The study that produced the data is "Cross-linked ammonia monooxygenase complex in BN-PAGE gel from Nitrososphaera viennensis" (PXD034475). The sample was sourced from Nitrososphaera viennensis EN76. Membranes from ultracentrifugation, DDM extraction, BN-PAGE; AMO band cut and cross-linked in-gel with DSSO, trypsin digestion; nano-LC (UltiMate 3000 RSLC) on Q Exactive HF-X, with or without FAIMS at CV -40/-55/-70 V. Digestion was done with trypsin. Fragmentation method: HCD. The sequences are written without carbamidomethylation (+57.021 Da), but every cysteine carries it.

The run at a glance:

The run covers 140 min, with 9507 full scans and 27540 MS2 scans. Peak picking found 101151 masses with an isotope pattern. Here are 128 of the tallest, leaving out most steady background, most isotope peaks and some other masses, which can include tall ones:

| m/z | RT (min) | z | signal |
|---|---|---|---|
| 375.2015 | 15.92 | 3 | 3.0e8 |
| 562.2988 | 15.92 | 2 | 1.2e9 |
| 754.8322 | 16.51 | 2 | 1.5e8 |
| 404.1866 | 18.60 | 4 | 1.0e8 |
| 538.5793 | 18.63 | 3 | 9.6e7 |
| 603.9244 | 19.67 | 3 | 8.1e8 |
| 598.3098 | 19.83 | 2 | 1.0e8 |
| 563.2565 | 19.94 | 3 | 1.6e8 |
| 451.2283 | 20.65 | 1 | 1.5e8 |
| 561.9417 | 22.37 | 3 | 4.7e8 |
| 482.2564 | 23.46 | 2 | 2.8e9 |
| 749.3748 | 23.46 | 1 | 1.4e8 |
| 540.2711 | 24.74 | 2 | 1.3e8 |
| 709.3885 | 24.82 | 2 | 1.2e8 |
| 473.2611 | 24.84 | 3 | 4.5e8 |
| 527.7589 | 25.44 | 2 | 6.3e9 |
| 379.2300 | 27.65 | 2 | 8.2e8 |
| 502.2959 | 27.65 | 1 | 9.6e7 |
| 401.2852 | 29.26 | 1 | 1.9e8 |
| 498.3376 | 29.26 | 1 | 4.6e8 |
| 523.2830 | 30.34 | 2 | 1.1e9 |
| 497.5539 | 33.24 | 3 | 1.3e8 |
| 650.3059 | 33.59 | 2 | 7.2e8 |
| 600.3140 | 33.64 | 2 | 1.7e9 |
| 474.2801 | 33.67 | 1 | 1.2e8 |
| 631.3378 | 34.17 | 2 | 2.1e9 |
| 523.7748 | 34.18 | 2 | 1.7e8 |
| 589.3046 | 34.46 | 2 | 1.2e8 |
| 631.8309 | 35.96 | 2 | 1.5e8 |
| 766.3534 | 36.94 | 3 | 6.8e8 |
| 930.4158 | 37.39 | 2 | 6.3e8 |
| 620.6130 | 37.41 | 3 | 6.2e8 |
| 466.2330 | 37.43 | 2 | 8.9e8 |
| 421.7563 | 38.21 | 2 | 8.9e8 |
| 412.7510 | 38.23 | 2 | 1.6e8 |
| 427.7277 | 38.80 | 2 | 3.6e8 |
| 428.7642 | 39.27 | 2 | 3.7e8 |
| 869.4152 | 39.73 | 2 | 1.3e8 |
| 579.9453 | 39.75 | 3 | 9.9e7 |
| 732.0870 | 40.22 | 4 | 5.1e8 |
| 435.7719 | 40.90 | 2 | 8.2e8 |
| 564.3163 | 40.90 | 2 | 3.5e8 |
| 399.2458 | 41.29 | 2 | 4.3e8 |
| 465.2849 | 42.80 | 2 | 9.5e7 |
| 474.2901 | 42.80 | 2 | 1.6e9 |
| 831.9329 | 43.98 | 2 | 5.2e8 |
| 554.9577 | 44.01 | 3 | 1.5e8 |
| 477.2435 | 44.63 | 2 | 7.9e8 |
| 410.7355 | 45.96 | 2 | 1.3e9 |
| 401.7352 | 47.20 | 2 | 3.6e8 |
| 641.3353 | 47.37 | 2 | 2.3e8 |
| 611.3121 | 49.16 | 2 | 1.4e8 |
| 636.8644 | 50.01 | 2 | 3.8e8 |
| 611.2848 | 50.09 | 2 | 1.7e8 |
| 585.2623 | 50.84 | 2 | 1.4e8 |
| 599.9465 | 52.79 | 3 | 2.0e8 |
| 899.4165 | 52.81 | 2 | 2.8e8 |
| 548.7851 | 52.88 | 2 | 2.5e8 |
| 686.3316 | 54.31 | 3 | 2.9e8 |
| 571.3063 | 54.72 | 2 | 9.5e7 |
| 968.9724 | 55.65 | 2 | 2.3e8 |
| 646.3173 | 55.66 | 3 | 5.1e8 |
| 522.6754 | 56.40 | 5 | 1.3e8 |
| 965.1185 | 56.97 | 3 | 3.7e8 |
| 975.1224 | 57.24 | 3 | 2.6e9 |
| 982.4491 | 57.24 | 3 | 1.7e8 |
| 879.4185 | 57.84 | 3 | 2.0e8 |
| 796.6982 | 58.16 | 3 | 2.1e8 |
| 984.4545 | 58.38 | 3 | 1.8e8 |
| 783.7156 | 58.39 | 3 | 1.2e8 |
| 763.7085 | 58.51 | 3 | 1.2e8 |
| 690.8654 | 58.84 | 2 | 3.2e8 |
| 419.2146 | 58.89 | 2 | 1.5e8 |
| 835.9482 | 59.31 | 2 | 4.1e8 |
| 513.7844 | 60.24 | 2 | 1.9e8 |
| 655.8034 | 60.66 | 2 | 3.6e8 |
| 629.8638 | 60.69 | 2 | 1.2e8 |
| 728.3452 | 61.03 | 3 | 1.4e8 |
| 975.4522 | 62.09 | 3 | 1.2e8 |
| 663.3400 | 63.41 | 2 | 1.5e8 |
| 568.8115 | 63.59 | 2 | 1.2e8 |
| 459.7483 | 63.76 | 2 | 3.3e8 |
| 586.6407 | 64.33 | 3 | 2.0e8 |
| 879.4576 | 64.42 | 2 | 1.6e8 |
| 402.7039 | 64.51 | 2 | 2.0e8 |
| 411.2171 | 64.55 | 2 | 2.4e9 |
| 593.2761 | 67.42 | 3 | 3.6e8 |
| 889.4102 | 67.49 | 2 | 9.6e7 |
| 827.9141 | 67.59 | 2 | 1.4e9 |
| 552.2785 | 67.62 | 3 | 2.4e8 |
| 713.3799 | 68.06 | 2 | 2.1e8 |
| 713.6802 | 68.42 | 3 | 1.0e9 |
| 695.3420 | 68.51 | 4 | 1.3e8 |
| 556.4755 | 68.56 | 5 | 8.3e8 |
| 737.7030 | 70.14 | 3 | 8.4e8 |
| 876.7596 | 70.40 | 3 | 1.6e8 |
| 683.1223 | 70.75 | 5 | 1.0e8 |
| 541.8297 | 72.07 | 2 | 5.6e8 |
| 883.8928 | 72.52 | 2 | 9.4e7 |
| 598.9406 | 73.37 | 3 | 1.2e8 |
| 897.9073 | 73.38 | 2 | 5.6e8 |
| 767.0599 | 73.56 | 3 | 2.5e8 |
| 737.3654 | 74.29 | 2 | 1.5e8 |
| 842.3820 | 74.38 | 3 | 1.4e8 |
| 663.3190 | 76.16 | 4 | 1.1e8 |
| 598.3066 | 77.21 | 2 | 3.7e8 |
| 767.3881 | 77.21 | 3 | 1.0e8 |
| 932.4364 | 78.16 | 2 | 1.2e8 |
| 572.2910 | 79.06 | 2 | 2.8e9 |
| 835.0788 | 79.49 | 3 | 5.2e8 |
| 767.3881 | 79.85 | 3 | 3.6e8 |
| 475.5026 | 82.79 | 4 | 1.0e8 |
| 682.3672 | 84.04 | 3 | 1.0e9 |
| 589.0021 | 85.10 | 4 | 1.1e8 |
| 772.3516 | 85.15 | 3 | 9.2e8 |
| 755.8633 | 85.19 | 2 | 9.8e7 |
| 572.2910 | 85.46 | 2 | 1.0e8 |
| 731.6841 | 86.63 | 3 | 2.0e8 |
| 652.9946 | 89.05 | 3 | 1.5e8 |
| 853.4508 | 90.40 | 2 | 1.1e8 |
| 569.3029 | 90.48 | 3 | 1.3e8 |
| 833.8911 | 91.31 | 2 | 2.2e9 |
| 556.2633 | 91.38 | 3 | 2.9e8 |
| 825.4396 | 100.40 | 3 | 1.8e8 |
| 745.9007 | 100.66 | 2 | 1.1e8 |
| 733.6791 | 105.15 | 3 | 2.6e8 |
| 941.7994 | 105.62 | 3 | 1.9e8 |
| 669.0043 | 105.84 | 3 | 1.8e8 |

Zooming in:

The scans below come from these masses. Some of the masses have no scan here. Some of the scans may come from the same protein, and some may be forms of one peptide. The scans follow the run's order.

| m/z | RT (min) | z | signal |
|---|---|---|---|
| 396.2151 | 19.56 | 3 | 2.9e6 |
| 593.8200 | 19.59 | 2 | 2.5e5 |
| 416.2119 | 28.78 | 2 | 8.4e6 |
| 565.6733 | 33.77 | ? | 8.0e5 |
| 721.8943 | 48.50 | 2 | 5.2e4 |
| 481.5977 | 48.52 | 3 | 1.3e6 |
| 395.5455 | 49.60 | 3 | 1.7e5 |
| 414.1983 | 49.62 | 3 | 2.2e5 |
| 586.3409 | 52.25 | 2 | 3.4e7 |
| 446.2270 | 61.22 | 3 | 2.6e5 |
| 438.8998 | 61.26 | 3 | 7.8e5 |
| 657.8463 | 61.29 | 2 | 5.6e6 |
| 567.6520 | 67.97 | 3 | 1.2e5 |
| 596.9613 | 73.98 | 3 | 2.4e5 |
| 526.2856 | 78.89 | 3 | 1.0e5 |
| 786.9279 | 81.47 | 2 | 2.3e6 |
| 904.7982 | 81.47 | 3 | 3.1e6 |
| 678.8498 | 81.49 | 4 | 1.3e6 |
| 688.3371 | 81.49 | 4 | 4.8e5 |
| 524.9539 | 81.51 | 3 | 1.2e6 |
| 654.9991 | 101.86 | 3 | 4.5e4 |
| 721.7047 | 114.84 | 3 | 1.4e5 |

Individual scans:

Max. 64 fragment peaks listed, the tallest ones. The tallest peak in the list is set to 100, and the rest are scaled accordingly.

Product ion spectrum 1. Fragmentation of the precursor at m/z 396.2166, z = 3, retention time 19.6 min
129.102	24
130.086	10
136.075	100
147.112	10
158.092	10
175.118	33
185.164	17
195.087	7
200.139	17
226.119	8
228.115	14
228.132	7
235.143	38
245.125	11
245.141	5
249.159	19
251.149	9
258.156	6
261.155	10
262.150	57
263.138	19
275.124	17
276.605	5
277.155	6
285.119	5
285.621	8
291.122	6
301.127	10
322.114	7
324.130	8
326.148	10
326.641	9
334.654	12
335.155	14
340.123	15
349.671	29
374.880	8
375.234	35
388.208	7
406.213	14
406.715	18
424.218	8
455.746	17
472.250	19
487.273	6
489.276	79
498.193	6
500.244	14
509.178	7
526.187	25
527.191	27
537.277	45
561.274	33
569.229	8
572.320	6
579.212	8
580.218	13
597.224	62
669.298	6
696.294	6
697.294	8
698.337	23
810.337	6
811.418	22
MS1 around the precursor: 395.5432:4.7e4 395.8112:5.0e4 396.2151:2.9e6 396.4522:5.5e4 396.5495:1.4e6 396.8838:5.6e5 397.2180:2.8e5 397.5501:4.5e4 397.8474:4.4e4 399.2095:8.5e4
Identified fragments:
147.112: y1+
261.155: y2+
424.218: y3+
561.274: y4+
698.337: y5+
349.671: y5++
811.418: y6+
406.213: y6++
455.746: y7++
537.277: y8++
277.155: b2+
129.102: y1-H2O+
130.086: y1-NH3+
249.159: a2+
388.208: int. IHH
487.273: int. VIHH
136.075: imm Y
Top candidate: IYVIHHYNK - 99%
Apparently also in the isolation window: SDHGEAVNISR/3 at m/z 395.53, with y1+ 175.118, y2+ 262.150, b3+ 340.123, y3+ 375.234, y4+ 489.276, b5+ 526.187, b6+ 597.224, b7+ 696.294, b8+ 810.337

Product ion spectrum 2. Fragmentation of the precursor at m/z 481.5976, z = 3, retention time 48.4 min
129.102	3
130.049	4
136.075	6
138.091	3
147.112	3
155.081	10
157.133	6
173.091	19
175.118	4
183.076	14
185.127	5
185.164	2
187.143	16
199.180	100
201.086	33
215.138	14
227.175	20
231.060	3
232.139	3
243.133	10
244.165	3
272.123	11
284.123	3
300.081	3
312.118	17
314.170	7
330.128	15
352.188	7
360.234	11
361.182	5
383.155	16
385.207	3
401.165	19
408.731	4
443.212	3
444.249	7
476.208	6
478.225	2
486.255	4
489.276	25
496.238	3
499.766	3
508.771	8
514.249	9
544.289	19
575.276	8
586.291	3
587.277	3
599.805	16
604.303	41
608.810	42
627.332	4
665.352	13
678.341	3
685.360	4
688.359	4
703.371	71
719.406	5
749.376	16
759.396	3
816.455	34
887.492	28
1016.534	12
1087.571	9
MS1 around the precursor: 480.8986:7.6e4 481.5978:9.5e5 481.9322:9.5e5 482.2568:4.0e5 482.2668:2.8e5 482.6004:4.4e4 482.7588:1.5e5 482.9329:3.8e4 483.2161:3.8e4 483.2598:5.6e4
Identified fragments:
147.112: y1+
360.234: y3+
489.276: y4+
604.303: y5+
703.371: y6+
352.188: y6++
816.455: y7+
408.731: y7++
887.492: y8+
444.249: y8++
1016.534: y9+
508.771: y9++
1087.571: y10+
544.289: y10++
608.810: y11++
665.352: y12++
227.175: b2+
627.332: b6+
129.102: y1-H2O+
586.291: y5-H2O+
587.277: y5-NH3+
685.360: y6-H2O+
499.766: y9-H2O++
599.805: y11-H2O++
199.180: a2+
157.133: int. AI-CO
173.091: int. EA-CO
183.076: int. EA-H2O
185.127: int. AI
201.086: int. EA
215.138: int. IE-CO
243.133: int. IE
272.123: int. AEA
312.118: int. EAE-H2O
314.170: int. IEA
330.128: int. EAE
385.207: int. AEAI
401.165: int. EAEA
443.212: int. IEAE
Top candidate: LIEAEAIVDEGRK - 99%

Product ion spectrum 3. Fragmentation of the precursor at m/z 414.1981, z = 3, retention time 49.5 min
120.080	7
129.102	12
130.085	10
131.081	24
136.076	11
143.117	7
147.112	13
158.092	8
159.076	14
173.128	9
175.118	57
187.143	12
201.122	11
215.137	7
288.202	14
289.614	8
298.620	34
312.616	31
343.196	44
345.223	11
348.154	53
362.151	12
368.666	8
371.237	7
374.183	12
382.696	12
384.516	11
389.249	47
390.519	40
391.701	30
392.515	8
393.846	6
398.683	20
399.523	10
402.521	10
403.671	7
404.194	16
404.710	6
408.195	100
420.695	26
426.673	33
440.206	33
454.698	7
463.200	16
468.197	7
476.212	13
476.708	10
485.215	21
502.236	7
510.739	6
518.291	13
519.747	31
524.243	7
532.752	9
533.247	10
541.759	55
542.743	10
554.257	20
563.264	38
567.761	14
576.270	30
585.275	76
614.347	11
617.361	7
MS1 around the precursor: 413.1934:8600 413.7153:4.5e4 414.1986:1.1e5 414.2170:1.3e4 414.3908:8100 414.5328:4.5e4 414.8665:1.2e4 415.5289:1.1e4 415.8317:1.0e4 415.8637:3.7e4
Identified fragments:
175.118: y1+
288.202: y2+
389.249: y3+
518.291: y4+
617.361: y5+
485.215: y8++
541.759: y9++
585.275: y10++
390.519: y10+++
159.076: b2+
158.092: y1-NH3+
371.237: y3-H2O+
476.212: y8-H2O++
476.708: y8-NH3++
532.752: y9-H2O++
533.247: y9-NH3++
576.270: y10-H2O++
131.081: a2+
408.195: parent-H2O+++
173.128: int. SL-CO
187.143: int. TL-CO
201.122: int. SL
215.137: int. TL
Top candidate: ASLEGQVETLR plus a calcium ion in place of two protons (+37.947 Da), site not determined - 90%

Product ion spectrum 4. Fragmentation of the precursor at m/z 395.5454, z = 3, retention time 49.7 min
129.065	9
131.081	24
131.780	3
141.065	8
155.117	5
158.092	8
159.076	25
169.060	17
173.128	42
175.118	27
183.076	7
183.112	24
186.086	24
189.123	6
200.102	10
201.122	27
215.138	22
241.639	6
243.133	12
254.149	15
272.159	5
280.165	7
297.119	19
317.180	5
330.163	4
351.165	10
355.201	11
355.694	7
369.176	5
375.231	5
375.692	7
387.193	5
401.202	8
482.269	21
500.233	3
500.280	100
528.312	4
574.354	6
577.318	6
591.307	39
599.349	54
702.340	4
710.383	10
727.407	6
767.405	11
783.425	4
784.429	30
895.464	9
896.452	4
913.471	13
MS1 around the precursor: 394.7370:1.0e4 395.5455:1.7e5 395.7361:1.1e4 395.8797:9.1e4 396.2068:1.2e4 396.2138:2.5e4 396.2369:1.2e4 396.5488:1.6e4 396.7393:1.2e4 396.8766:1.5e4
Identified fragments:
175.118: y1+
500.280: y4+
599.349: y5+
727.407: y6+
784.429: y7+
913.471: y8+
159.076: b2+
272.159: b3+
401.202: b4+
158.092: y1-NH3+
482.269: y4-H2O+
241.639: y4-H2O++
710.383: y6-NH3+
355.201: y6-H2O++
355.694: y6-NH3++
767.405: y7-NH3+
895.464: y8-H2O+
896.452: y8-NH3+
141.065: b2-H2O+
254.149: b3-H2O+
131.081: a2+
173.128: int. SL-CO
183.112: int. SL-H2O
186.086: int. GQ
201.122: int. SL
215.138: int. LE-CO
243.133: int. LE
330.163: int. SLE
Top candidate: ASLEGQVET[-18.0106]LR - 55%; ASLEGQVE[-18.0106]TLR - 35%
The fragments leave the site open.

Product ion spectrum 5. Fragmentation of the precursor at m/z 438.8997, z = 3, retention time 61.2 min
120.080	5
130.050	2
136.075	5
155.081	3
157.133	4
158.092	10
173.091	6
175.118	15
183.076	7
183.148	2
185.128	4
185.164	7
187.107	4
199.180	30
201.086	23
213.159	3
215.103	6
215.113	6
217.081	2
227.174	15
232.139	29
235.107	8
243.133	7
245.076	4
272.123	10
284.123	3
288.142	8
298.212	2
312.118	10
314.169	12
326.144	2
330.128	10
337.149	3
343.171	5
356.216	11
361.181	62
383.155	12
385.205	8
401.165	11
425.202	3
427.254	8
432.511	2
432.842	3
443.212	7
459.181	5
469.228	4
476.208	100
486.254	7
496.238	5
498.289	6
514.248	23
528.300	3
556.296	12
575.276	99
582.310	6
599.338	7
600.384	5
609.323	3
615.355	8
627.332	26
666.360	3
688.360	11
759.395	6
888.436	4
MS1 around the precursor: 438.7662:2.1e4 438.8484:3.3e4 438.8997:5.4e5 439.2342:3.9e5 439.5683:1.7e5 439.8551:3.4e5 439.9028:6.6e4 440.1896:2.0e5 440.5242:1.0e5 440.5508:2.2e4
Compared with scan 2, the neutral mass is about 128.09 Da lighter. The peaks in common include that scan's b2+ and b6+. Moved by the same mass, divided by the ion's charge: that scan's y3+ to 232.139 (y2+ here), y4+ to 361.181 (y3+ here), y5+ to 476.208 (y4+ here), y6+ to 575.276 (y5+ here), y6++ to 288.142 (y5++ here).
Identified fragments:
175.118: y1+
232.139: y2+
361.181: y3+
476.208: y4+
575.276: y5+
288.142: y5++
688.360: y6+
759.395: y7+
888.436: y8+
227.174: b2+
356.216: b3+
427.254: b4+
556.296: b5+
627.332: b6+
158.092: y1-NH3+
215.113: y2-NH3+
343.171: y3-H2O+
459.181: y4-NH3+
609.323: b6-H2O+
199.180: a2+
528.300: a5+
599.338: a6+
157.133: int. AI-CO
173.091: int. EA-CO
183.076: int. EA-H2O
185.128: int. AI
185.164: int. IV-CO
187.107: int. VD-CO
201.086: int. EA
213.159: int. IV
215.103: int. VD
217.081: int. DE-CO
243.133: int. IE
245.076: int. DE
272.123: int. AEA
312.118: int. EAE-H2O
314.169: int. IEA
330.128: int. EAE
385.205: int. AEAI
401.165: int. EAEA
443.212: int. IEAE
Top candidate: LIEAEAIVDEGR - 99%

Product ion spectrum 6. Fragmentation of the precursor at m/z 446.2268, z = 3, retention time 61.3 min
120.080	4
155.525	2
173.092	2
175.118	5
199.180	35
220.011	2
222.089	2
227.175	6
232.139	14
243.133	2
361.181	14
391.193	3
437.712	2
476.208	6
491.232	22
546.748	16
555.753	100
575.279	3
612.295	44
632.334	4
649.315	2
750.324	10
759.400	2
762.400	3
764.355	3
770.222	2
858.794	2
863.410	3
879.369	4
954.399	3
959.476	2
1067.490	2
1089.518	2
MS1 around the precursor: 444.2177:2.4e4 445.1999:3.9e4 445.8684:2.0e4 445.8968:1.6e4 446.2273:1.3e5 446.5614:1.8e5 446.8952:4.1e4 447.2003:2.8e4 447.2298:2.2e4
Compared with scan 5, this peptide measures about 21.98 Da heavier. Recurring here: that scan's b2+, y1+, y2+, y3+, y4+, y5+ and y7+. Shifted by that mass: that scan's b6+ to 649.315.
Identified fragments:
175.118: y1+
232.139: y2+
361.181: y3+
476.208: y4+
575.279: y5+
759.400: y7+
491.232: y9++
555.753: y10++
612.295: y11++
227.175: b2+
649.315: b6+
762.400: b7+
546.748: y10-H2O++
199.180: a2+
243.133: int. IE
Top candidate: LIEAEAIVDEGR with a sodium ion in place of a proton (+21.982 Da); the site is not settled - 90%

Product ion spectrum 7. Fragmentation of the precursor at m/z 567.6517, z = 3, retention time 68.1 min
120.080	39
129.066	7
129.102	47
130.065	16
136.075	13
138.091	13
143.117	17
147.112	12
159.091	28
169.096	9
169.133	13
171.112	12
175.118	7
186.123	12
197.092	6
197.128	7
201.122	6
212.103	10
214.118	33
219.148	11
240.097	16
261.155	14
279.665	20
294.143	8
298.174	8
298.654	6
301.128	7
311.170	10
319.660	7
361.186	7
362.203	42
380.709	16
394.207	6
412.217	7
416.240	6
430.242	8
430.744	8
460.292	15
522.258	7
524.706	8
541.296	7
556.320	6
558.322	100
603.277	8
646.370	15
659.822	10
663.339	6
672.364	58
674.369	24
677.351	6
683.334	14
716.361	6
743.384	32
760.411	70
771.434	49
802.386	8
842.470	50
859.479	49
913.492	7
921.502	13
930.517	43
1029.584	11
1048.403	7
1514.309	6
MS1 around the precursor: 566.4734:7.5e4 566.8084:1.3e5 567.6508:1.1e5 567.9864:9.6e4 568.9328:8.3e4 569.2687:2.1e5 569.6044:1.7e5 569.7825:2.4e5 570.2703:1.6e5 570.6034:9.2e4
Identified fragments:
147.112: y1+
261.155: y2+
362.203: y3+
558.322: y5+
279.665: y5++
672.364: y6+
771.434: y7+
842.470: y8+
460.292: b4+
646.370: b5+
760.411: b6+
380.709: b6++
859.479: b7+
430.242: b7++
930.517: b8+
1029.584: b9+
129.102: y1-H2O+
541.296: y5-NH3+
186.123: b3-H2O++
743.384: b6-NH3+
913.492: b8-NH3+
143.117: int. VA-CO
169.133: int. PV-CO
171.112: int. VA
197.128: int. PV
201.122: int. VT
212.103: int. NP
214.118: int. NV
298.174: int. PVT
301.128: int. WN
311.170: int. VNP
412.217: int. NPVT
120.080: imm F
159.091: imm W
430.744: b7++ isotope
Top candidate: KLFAWNVAVNPVTNK - 99%

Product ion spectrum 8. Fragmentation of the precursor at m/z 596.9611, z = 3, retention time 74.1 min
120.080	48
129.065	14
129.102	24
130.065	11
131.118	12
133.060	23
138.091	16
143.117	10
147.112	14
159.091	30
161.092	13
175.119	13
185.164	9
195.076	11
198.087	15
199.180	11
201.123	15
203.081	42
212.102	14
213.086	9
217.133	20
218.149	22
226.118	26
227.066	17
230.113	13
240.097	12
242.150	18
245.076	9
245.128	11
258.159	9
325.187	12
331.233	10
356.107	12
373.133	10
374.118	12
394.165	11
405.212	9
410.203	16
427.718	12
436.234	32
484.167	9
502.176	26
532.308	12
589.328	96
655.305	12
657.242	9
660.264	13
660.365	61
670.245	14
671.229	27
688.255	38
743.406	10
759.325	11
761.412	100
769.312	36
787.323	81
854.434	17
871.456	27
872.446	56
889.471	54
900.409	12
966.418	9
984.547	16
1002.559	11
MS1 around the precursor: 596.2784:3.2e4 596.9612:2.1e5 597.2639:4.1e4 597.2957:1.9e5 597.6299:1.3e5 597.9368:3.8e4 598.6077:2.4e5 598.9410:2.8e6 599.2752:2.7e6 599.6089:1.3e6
Identified fragments:
147.112: y1+
218.149: y2+
331.233: y3+
532.308: y5+
589.328: y6+
660.365: y7+
761.412: y8+
889.471: y9+
1002.559: y10+
373.133: b3+
502.176: b4+
688.255: b5+
787.323: b6+
900.409: b7+
129.102: y1-H2O+
201.123: y2-NH3+
743.406: y8-H2O+
871.456: y9-H2O+
872.446: y9-NH3+
436.234: y9-H2O++
984.547: y10-H2O+
227.066: b2-NH3+
356.107: b3-NH3+
484.167: b4-H2O+
670.245: b5-H2O+
671.229: b5-NH3+
769.312: b6-H2O+
660.264: a5+
759.325: a6+
129.065: int. AG
212.102: int. QT-H2O
230.113: int. QT
242.150: int. IQ
245.076: int. DE
374.118: int. DEE
159.091: imm W
Top candidate: QDEEWVIQTAGSNLAK - 99%

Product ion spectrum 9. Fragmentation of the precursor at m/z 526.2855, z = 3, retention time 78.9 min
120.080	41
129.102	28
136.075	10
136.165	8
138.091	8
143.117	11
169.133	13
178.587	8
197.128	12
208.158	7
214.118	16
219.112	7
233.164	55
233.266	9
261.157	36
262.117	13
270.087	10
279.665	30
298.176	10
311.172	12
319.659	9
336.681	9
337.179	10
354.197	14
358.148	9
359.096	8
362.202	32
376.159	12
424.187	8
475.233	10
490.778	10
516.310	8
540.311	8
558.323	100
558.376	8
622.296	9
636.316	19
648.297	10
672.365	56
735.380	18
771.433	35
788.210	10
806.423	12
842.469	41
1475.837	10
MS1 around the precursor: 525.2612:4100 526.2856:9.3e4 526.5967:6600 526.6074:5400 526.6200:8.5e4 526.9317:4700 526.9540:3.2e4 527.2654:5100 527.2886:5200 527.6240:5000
Against scan 7, the neutral mass is about 124.10 Da lighter. Recurring here: scan 7's y3+, y5+, y5++, y6+, y7+ and y8+. Shifted by that mass: that scan's b6+ to 636.316 (b5+ here), b7+ to 735.380 (b6+ here), b8+ to 806.423 (b7+ here).
Identified fragments:
362.202: y3+
558.323: y5+
279.665: y5++
672.365: y6+
771.433: y7+
842.469: y8+
261.157: b2+
636.316: b5+
735.380: b6+
806.423: b7+
129.102: y1-H2O+
540.311: y5-H2O+
233.164: a2+
169.133: int. PV-CO
197.128: int. PV
214.118: int. NV
219.112: int. FA
262.117: int. AW[+3.9949]
298.176: int. PVT
311.172: int. VNP
376.159: int. AW[+3.9949]N
120.080: imm F
Top candidate: LFAW[+3.9949]NVAVNPVTNK - 80%

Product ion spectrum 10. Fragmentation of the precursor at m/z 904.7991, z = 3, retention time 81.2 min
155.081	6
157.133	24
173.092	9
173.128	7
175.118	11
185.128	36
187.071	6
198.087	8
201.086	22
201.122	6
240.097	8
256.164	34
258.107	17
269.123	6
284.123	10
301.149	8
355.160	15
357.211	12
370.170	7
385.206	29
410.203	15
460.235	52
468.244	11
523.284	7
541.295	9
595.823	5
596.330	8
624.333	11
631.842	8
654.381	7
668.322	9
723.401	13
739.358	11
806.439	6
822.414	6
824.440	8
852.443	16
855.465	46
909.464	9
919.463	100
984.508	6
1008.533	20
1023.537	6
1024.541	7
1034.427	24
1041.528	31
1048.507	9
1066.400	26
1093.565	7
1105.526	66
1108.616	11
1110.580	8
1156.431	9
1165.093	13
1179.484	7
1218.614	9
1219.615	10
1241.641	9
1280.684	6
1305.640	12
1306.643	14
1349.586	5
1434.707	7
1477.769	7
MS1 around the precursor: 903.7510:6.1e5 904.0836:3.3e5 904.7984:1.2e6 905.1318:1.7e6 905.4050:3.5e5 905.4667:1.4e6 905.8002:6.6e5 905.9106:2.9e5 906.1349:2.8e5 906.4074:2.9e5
Identified fragments:
175.118: y1+
822.414: y7+
919.463: y8+
460.235: y8++
1048.507: y9+
1105.526: y10+
1218.614: y11+
1305.640: y12+
185.128: b2+
256.164: b3+
385.206: b4+
668.322: b7+
739.358: b8+
852.443: b9+
909.464: b10+
1008.533: b11+
855.465: y8-CH4SO+
984.508: y9-CH4SO+
1041.528: y10-CH4SO+
1241.641: y12-CH4SO+
157.133: a2+
357.211: a4+
155.081: int. PG
173.092: int. TA
173.128: int. VT-CO
187.071: int. GE
201.086: int. AE
201.122: int. VT
240.097: int. GEA-H2O
258.107: int. GEA
284.123: int. EPG
301.149: int. TAQ
355.160: int. AEPG
468.244: int. PGEAI
1219.615: y11+ isotope
1306.643: y12+ isotope
Top candidate: ALAEPGEAIGVVTAQSIGEPGTQM[+15.9949]TLR - 99%

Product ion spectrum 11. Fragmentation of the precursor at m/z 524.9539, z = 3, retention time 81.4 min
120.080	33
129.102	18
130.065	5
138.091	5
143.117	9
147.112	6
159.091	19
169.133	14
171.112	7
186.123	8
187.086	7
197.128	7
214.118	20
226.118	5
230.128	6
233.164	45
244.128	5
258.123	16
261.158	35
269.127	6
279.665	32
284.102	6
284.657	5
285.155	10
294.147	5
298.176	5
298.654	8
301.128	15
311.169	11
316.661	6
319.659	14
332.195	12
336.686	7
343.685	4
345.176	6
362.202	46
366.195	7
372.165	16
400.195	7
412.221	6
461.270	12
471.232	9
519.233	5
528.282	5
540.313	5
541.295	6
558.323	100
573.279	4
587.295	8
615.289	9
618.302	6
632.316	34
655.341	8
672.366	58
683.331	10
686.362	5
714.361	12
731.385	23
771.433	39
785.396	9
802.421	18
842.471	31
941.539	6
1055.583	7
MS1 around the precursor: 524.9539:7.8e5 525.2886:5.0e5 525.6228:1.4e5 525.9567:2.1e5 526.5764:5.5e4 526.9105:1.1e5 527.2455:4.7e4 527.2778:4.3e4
Relative to scan 7, the neutral mass is about 128.09 Da lighter. Shared peaks include that scan's y1+, y3+, y5+, y5++, y6+, y7+ and y8+. Shifted by that mass: scan 7's b4+ to 332.195 (b3+ here), b6+ to 632.316 (b5+ here), b7+ to 731.385 (b6+ here), b8+ to 802.421 (b7+ here).
Identified fragments:
147.112: y1+
362.202: y3+
461.270: y4+
558.323: y5+
279.665: y5++
672.366: y6+
336.686: y6++
771.433: y7+
842.471: y8+
941.539: y9+
1055.583: y10+
261.158: b2+
332.195: b3+
632.316: b5+
731.385: b6+
802.421: b7+
129.102: y1-H2O+
244.128: y2-NH3+
345.176: y3-NH3+
540.313: y5-H2O+
541.295: y5-NH3+
655.341: y6-NH3+
615.289: b5-NH3+
714.361: b6-NH3+
785.396: b7-NH3+
233.164: a2+
143.117: int. VA-CO
169.133: int. PV-CO
171.112: int. VA
186.123: int. NV-CO
197.128: int. PV
214.118: int. NV
230.128: int. AW-CO
258.123: int. AW
285.155: int. NVA
298.176: int. PVT
301.128: int. WN
311.169: int. VNP
372.165: int. AWN
400.195: int. WNV
471.232: int. AWNV
519.233: int. FAWN
120.080: imm F
159.091: imm W
Top candidate: LFAWNVAVNPVTNK - 99%

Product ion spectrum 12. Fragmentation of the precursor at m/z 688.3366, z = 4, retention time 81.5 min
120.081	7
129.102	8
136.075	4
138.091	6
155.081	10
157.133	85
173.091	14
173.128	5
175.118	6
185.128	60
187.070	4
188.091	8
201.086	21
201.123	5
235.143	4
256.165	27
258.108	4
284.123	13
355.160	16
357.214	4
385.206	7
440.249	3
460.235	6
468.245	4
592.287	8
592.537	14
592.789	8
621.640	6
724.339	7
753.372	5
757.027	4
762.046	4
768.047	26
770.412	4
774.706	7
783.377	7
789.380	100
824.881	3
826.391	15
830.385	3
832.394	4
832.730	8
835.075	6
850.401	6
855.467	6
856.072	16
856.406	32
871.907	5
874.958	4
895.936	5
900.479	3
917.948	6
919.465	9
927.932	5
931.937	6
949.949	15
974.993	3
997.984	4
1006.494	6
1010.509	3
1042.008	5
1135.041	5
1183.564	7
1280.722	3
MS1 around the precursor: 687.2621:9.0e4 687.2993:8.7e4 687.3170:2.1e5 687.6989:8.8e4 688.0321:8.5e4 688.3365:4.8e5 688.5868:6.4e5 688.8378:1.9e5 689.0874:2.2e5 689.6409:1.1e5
Identified fragments:
175.118: y1+
919.465: y8+
460.235: y8++
871.907: y16++
949.949: y18++
1006.494: y19++
1042.008: y20++
1135.041: y22++
1183.564: y23++
185.128: b2+
256.165: b3+
385.206: b4+
855.467: y8-CH4SO+
917.948: y18-CH4SO++
997.984: y19-NH3++
157.133: a2+
357.214: a4+
258.108: int. GEA
284.123: int. EPG
355.160: int. AEPG
468.245: int. PGEAI
Top candidate: ALAEPGEAIGVVTAQSIGEPGTQM[+15.9949]TLR and a calcium ion in place of two protons (+37.947 Da), position not fixed by the fragments - 30%; ALAEPGEAIGVVTAQSIGEP[+15.9949]GTQMTLR and a calcium ion in place of two protons (+37.947 Da), position not fixed by the fragments - 10%
The fragments leave the site open.

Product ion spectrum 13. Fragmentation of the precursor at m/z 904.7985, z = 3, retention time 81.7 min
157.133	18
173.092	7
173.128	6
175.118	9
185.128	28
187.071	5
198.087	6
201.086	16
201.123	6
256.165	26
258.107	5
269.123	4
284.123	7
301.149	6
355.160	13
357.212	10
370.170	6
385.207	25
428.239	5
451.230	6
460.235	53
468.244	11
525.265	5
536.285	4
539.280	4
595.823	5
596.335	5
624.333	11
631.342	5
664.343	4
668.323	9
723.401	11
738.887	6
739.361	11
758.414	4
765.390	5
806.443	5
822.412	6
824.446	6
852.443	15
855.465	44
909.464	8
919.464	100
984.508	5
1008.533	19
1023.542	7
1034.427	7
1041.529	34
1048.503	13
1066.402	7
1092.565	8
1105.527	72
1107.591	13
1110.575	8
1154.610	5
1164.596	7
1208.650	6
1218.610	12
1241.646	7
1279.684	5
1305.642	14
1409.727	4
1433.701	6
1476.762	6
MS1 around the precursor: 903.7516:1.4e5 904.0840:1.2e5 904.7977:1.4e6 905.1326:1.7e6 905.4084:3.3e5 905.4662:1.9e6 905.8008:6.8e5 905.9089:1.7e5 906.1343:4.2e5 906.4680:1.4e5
The same precursor as scan 10. The peaks in common include that scan's y1+, y7+, y8+, y8++, y9+, y10+, y11+ and y12+.
Identified fragments:
175.118: y1+
536.285: y4+
664.343: y5+
765.390: y6+
822.412: y7+
919.464: y8+
460.235: y8++
1048.503: y9+
1105.527: y10+
1218.610: y11+
1305.642: y12+
1433.701: y13+
1164.596: y23++
185.128: b2+
256.165: b3+
385.207: b4+
539.280: b6+
668.323: b7+
739.361: b8+
852.443: b9+
909.464: b10+
1008.533: b11+
1107.591: b12+
1208.650: b13+
1279.684: b14+
758.414: y7-CH4SO+
855.465: y8-CH4SO+
428.239: y8-CH4SO++
451.230: y8-H2O++
984.508: y9-CH4SO+
1041.529: y10-CH4SO+
1154.610: y11-CH4SO+
1241.646: y12-CH4SO+
1476.762: b16-H2O+
157.133: a2+
357.212: a4+
824.446: a9+
173.092: int. TA
173.128: int. VT-CO
187.071: int. GE
201.086: int. AE
201.123: int. VT
258.107: int. GEA
284.123: int. EPG
301.149: int. TAQ
355.160: int. AEPG
468.244: int. PGEAI
525.265: int. PGEAIG
Top candidate: ALAEPGEAIGVVTAQSIGEPGTQM[+15.9949]TLR - 99%

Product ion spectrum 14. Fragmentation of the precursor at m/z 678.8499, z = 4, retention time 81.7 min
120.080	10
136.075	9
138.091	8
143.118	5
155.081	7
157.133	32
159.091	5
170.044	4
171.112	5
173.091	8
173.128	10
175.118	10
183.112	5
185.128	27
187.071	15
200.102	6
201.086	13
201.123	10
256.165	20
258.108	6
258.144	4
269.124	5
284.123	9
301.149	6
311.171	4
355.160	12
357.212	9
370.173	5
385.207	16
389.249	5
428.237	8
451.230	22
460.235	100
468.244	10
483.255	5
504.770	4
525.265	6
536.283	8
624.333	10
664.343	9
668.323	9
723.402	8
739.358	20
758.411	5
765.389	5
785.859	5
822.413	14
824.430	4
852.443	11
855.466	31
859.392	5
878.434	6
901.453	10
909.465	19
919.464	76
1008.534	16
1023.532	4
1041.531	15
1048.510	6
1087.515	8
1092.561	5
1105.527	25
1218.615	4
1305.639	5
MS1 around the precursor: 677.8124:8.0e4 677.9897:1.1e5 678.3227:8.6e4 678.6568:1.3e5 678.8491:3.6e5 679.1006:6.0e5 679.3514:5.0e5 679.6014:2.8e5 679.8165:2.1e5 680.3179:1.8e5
The same neutral mass as scan 13, at another charge and at about the same time. Shared peaks include that scan's y6+, y7+, y8+, y8++, y9+, y10+, y11+ and y12+.
Identified fragments:
175.118: y1+
389.249: y3+
536.283: y4+
664.343: y5+
765.389: y6+
822.413: y7+
919.464: y8+
460.235: y8++
1048.510: y9+
1105.527: y10+
1218.615: y11+
1305.639: y12+
185.128: b2+
256.165: b3+
385.207: b4+
668.323: b7+
739.358: b8+
852.443: b9+
909.465: b10+
1008.534: b11+
758.411: y7-CH4SO+
855.466: y8-CH4SO+
901.453: y8-H2O+
428.237: y8-CH4SO++
451.230: y8-H2O++
1041.531: y10-CH4SO+
1087.515: y10-H2O+
157.133: a2+
357.212: a4+
143.118: int. IG-CO
155.081: int. PG
171.112: int. IG
173.091: int. TA
173.128: int. VT-CO
183.112: int. VT-H2O
187.071: int. GE
200.102: int. AQ
201.086: int. AE
201.123: int. VT
258.108: int. GEA
258.144: int. SIG
284.123: int. EPG
301.149: int. TAQ
355.160: int. AEPG
468.244: int. PGEAI
525.265: int. PGEAIG
Top candidate: ALAEPGEAIGVVTAQSIGEPGTQM[+15.9949]TLR - 99%

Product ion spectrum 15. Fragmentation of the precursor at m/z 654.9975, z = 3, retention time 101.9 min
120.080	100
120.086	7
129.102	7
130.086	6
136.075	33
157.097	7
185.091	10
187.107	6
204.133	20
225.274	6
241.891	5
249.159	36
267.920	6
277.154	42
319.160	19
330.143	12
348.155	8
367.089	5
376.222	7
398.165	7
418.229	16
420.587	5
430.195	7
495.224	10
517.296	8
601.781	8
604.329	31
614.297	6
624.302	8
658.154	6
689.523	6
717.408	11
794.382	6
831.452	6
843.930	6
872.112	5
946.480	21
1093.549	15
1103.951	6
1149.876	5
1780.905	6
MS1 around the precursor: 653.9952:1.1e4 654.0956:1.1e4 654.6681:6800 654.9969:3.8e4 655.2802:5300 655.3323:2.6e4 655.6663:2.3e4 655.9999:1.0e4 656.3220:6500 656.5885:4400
Identified fragments:
204.133: y2+
319.160: y3+
418.229: y4+
517.296: y5+
604.329: y6+
717.408: y7+
831.452: y8+
946.480: y9+
1093.549: y10+
794.382: y14++
277.154: b2+
376.222: b3+
129.102: y1-H2O+
130.086: y1-NH3+
187.107: y2-NH3+
249.159: a2+
157.097: int. PS-CO
185.091: int. PS
330.143: int. PSY-H2O
348.155: int. PSY
430.195: int. N[+0.9840]NLS
495.224: int. PSYF
120.080: imm F
136.075: imm Y
Top candidate: IYVPSYFFN[+0.9840]NLSVVDGK - 95%

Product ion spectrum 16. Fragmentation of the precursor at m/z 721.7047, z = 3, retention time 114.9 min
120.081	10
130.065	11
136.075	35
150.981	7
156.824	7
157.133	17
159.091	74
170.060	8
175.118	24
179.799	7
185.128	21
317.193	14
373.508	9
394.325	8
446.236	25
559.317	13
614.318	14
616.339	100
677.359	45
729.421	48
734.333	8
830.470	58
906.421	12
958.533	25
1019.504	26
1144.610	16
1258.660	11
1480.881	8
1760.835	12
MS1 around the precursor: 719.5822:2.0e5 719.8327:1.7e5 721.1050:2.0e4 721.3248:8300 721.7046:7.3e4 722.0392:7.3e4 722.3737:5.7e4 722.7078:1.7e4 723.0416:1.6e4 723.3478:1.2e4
Identified fragments:
175.118: y1+
317.193: y3+
446.236: y4+
559.317: y5+
616.339: y6+
729.421: y7+
830.470: y8+
958.533: y9+
1144.610: y10+
185.128: b2+
614.318: b6+
906.421: b8+
1019.504: b9+
157.133: a2+
136.075: imm Y
159.091: imm W
Top candidate: IATN[+0.9840]NVYEIWQTLGIEAAR - 55%; IATNN[+0.9840]VYEIWQTLGIEAAR - 40%
The fragments leave the site open.

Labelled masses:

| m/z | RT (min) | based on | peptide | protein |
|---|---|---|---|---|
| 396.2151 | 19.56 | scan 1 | IYVIHHYNK | 40-residue YVTN family beta-propeller repeat protein (A0A060HIV7) |
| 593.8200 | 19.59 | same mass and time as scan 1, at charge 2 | IYVIHHYNK | 40-residue YVTN family beta-propeller repeat protein (A0A060HIV7) |
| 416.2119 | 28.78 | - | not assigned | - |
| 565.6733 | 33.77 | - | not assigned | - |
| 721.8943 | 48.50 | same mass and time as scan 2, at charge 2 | LIEAEAIVDEGRK | rpoA |
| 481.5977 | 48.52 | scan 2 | LIEAEAIVDEGRK | rpoA |
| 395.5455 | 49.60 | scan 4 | ASLEGQVET[-18.0106]LR (site uncertain) | rpoA |
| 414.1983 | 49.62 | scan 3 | ASLEGQVETLR plus a calcium ion in place of two protons (+37.947 Da), site not determined | rpoA |
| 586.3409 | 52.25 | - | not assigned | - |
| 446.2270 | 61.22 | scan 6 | LIEAEAIVDEGR + a sodium ion in place of a proton (+21.982 Da) (site open) | rpoA |
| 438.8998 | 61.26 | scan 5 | LIEAEAIVDEGR | rpoA |
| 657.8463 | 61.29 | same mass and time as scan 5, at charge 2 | LIEAEAIVDEGR | rpoA |
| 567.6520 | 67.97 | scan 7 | KLFAWNVAVNPVTNK | 40-residue YVTN family beta-propeller repeat protein (A0A060HIV7) |
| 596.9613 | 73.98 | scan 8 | QDEEWVIQTAGSNLAK | rpoA |
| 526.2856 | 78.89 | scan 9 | LFAW[+3.9949]NVAVNPVTNK (uncertain) | 40-residue YVTN family beta-propeller repeat protein (A0A060HIV7), if the peptide is right |
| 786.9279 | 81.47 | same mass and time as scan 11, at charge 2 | LFAWNVAVNPVTNK | 40-residue YVTN family beta-propeller repeat protein (A0A060HIV7) |
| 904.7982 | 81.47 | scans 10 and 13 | ALAEPGEAIGVVTAQSIGEPGTQM[+15.9949]TLR | rpoA |
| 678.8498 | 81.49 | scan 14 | ALAEPGEAIGVVTAQSIGEPGTQM[+15.9949]TLR | rpoA |
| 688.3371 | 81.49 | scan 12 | ALAEPGEAIGVVTAQSIGEPGTQM[+15.9949]TLR with a calcium ion in place of two protons (+37.947 Da); the site is not settled (only a guess) | rpoA, if the peptide is right |
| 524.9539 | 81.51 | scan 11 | LFAWNVAVNPVTNK | 40-residue YVTN family beta-propeller repeat protein (A0A060HIV7) |
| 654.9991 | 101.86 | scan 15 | IYVPSYFFN[+0.9840]NLSVVDGK | 40-residue YVTN family beta-propeller repeat protein (A0A060HIV7) |
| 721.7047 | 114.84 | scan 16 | IATN[+0.9840]NVYEIWQTLGIEAAR (site uncertain) | rpoA |

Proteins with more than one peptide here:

- Scans 1, 7, 11 and 15: 4 peptides of 40-residue YVTN family beta-propeller repeat protein (NVIE_012200, A0A060HIV7). These scans cover residues 207-215 and 327-358 of its 373 residues. Scan 9 may belong here too.
- Scans 2, 3, 4, 5, 6, 8, 10, 13, 14 and 16: 6 peptides of Multifunctional fusion protein (rpoA, A0A060HJ87). These scans cover residues 921-933, 986-1012, 1168-1183, 1195-1213 and 1280-1290 of its 1322 residues. Scan 12 may belong here too.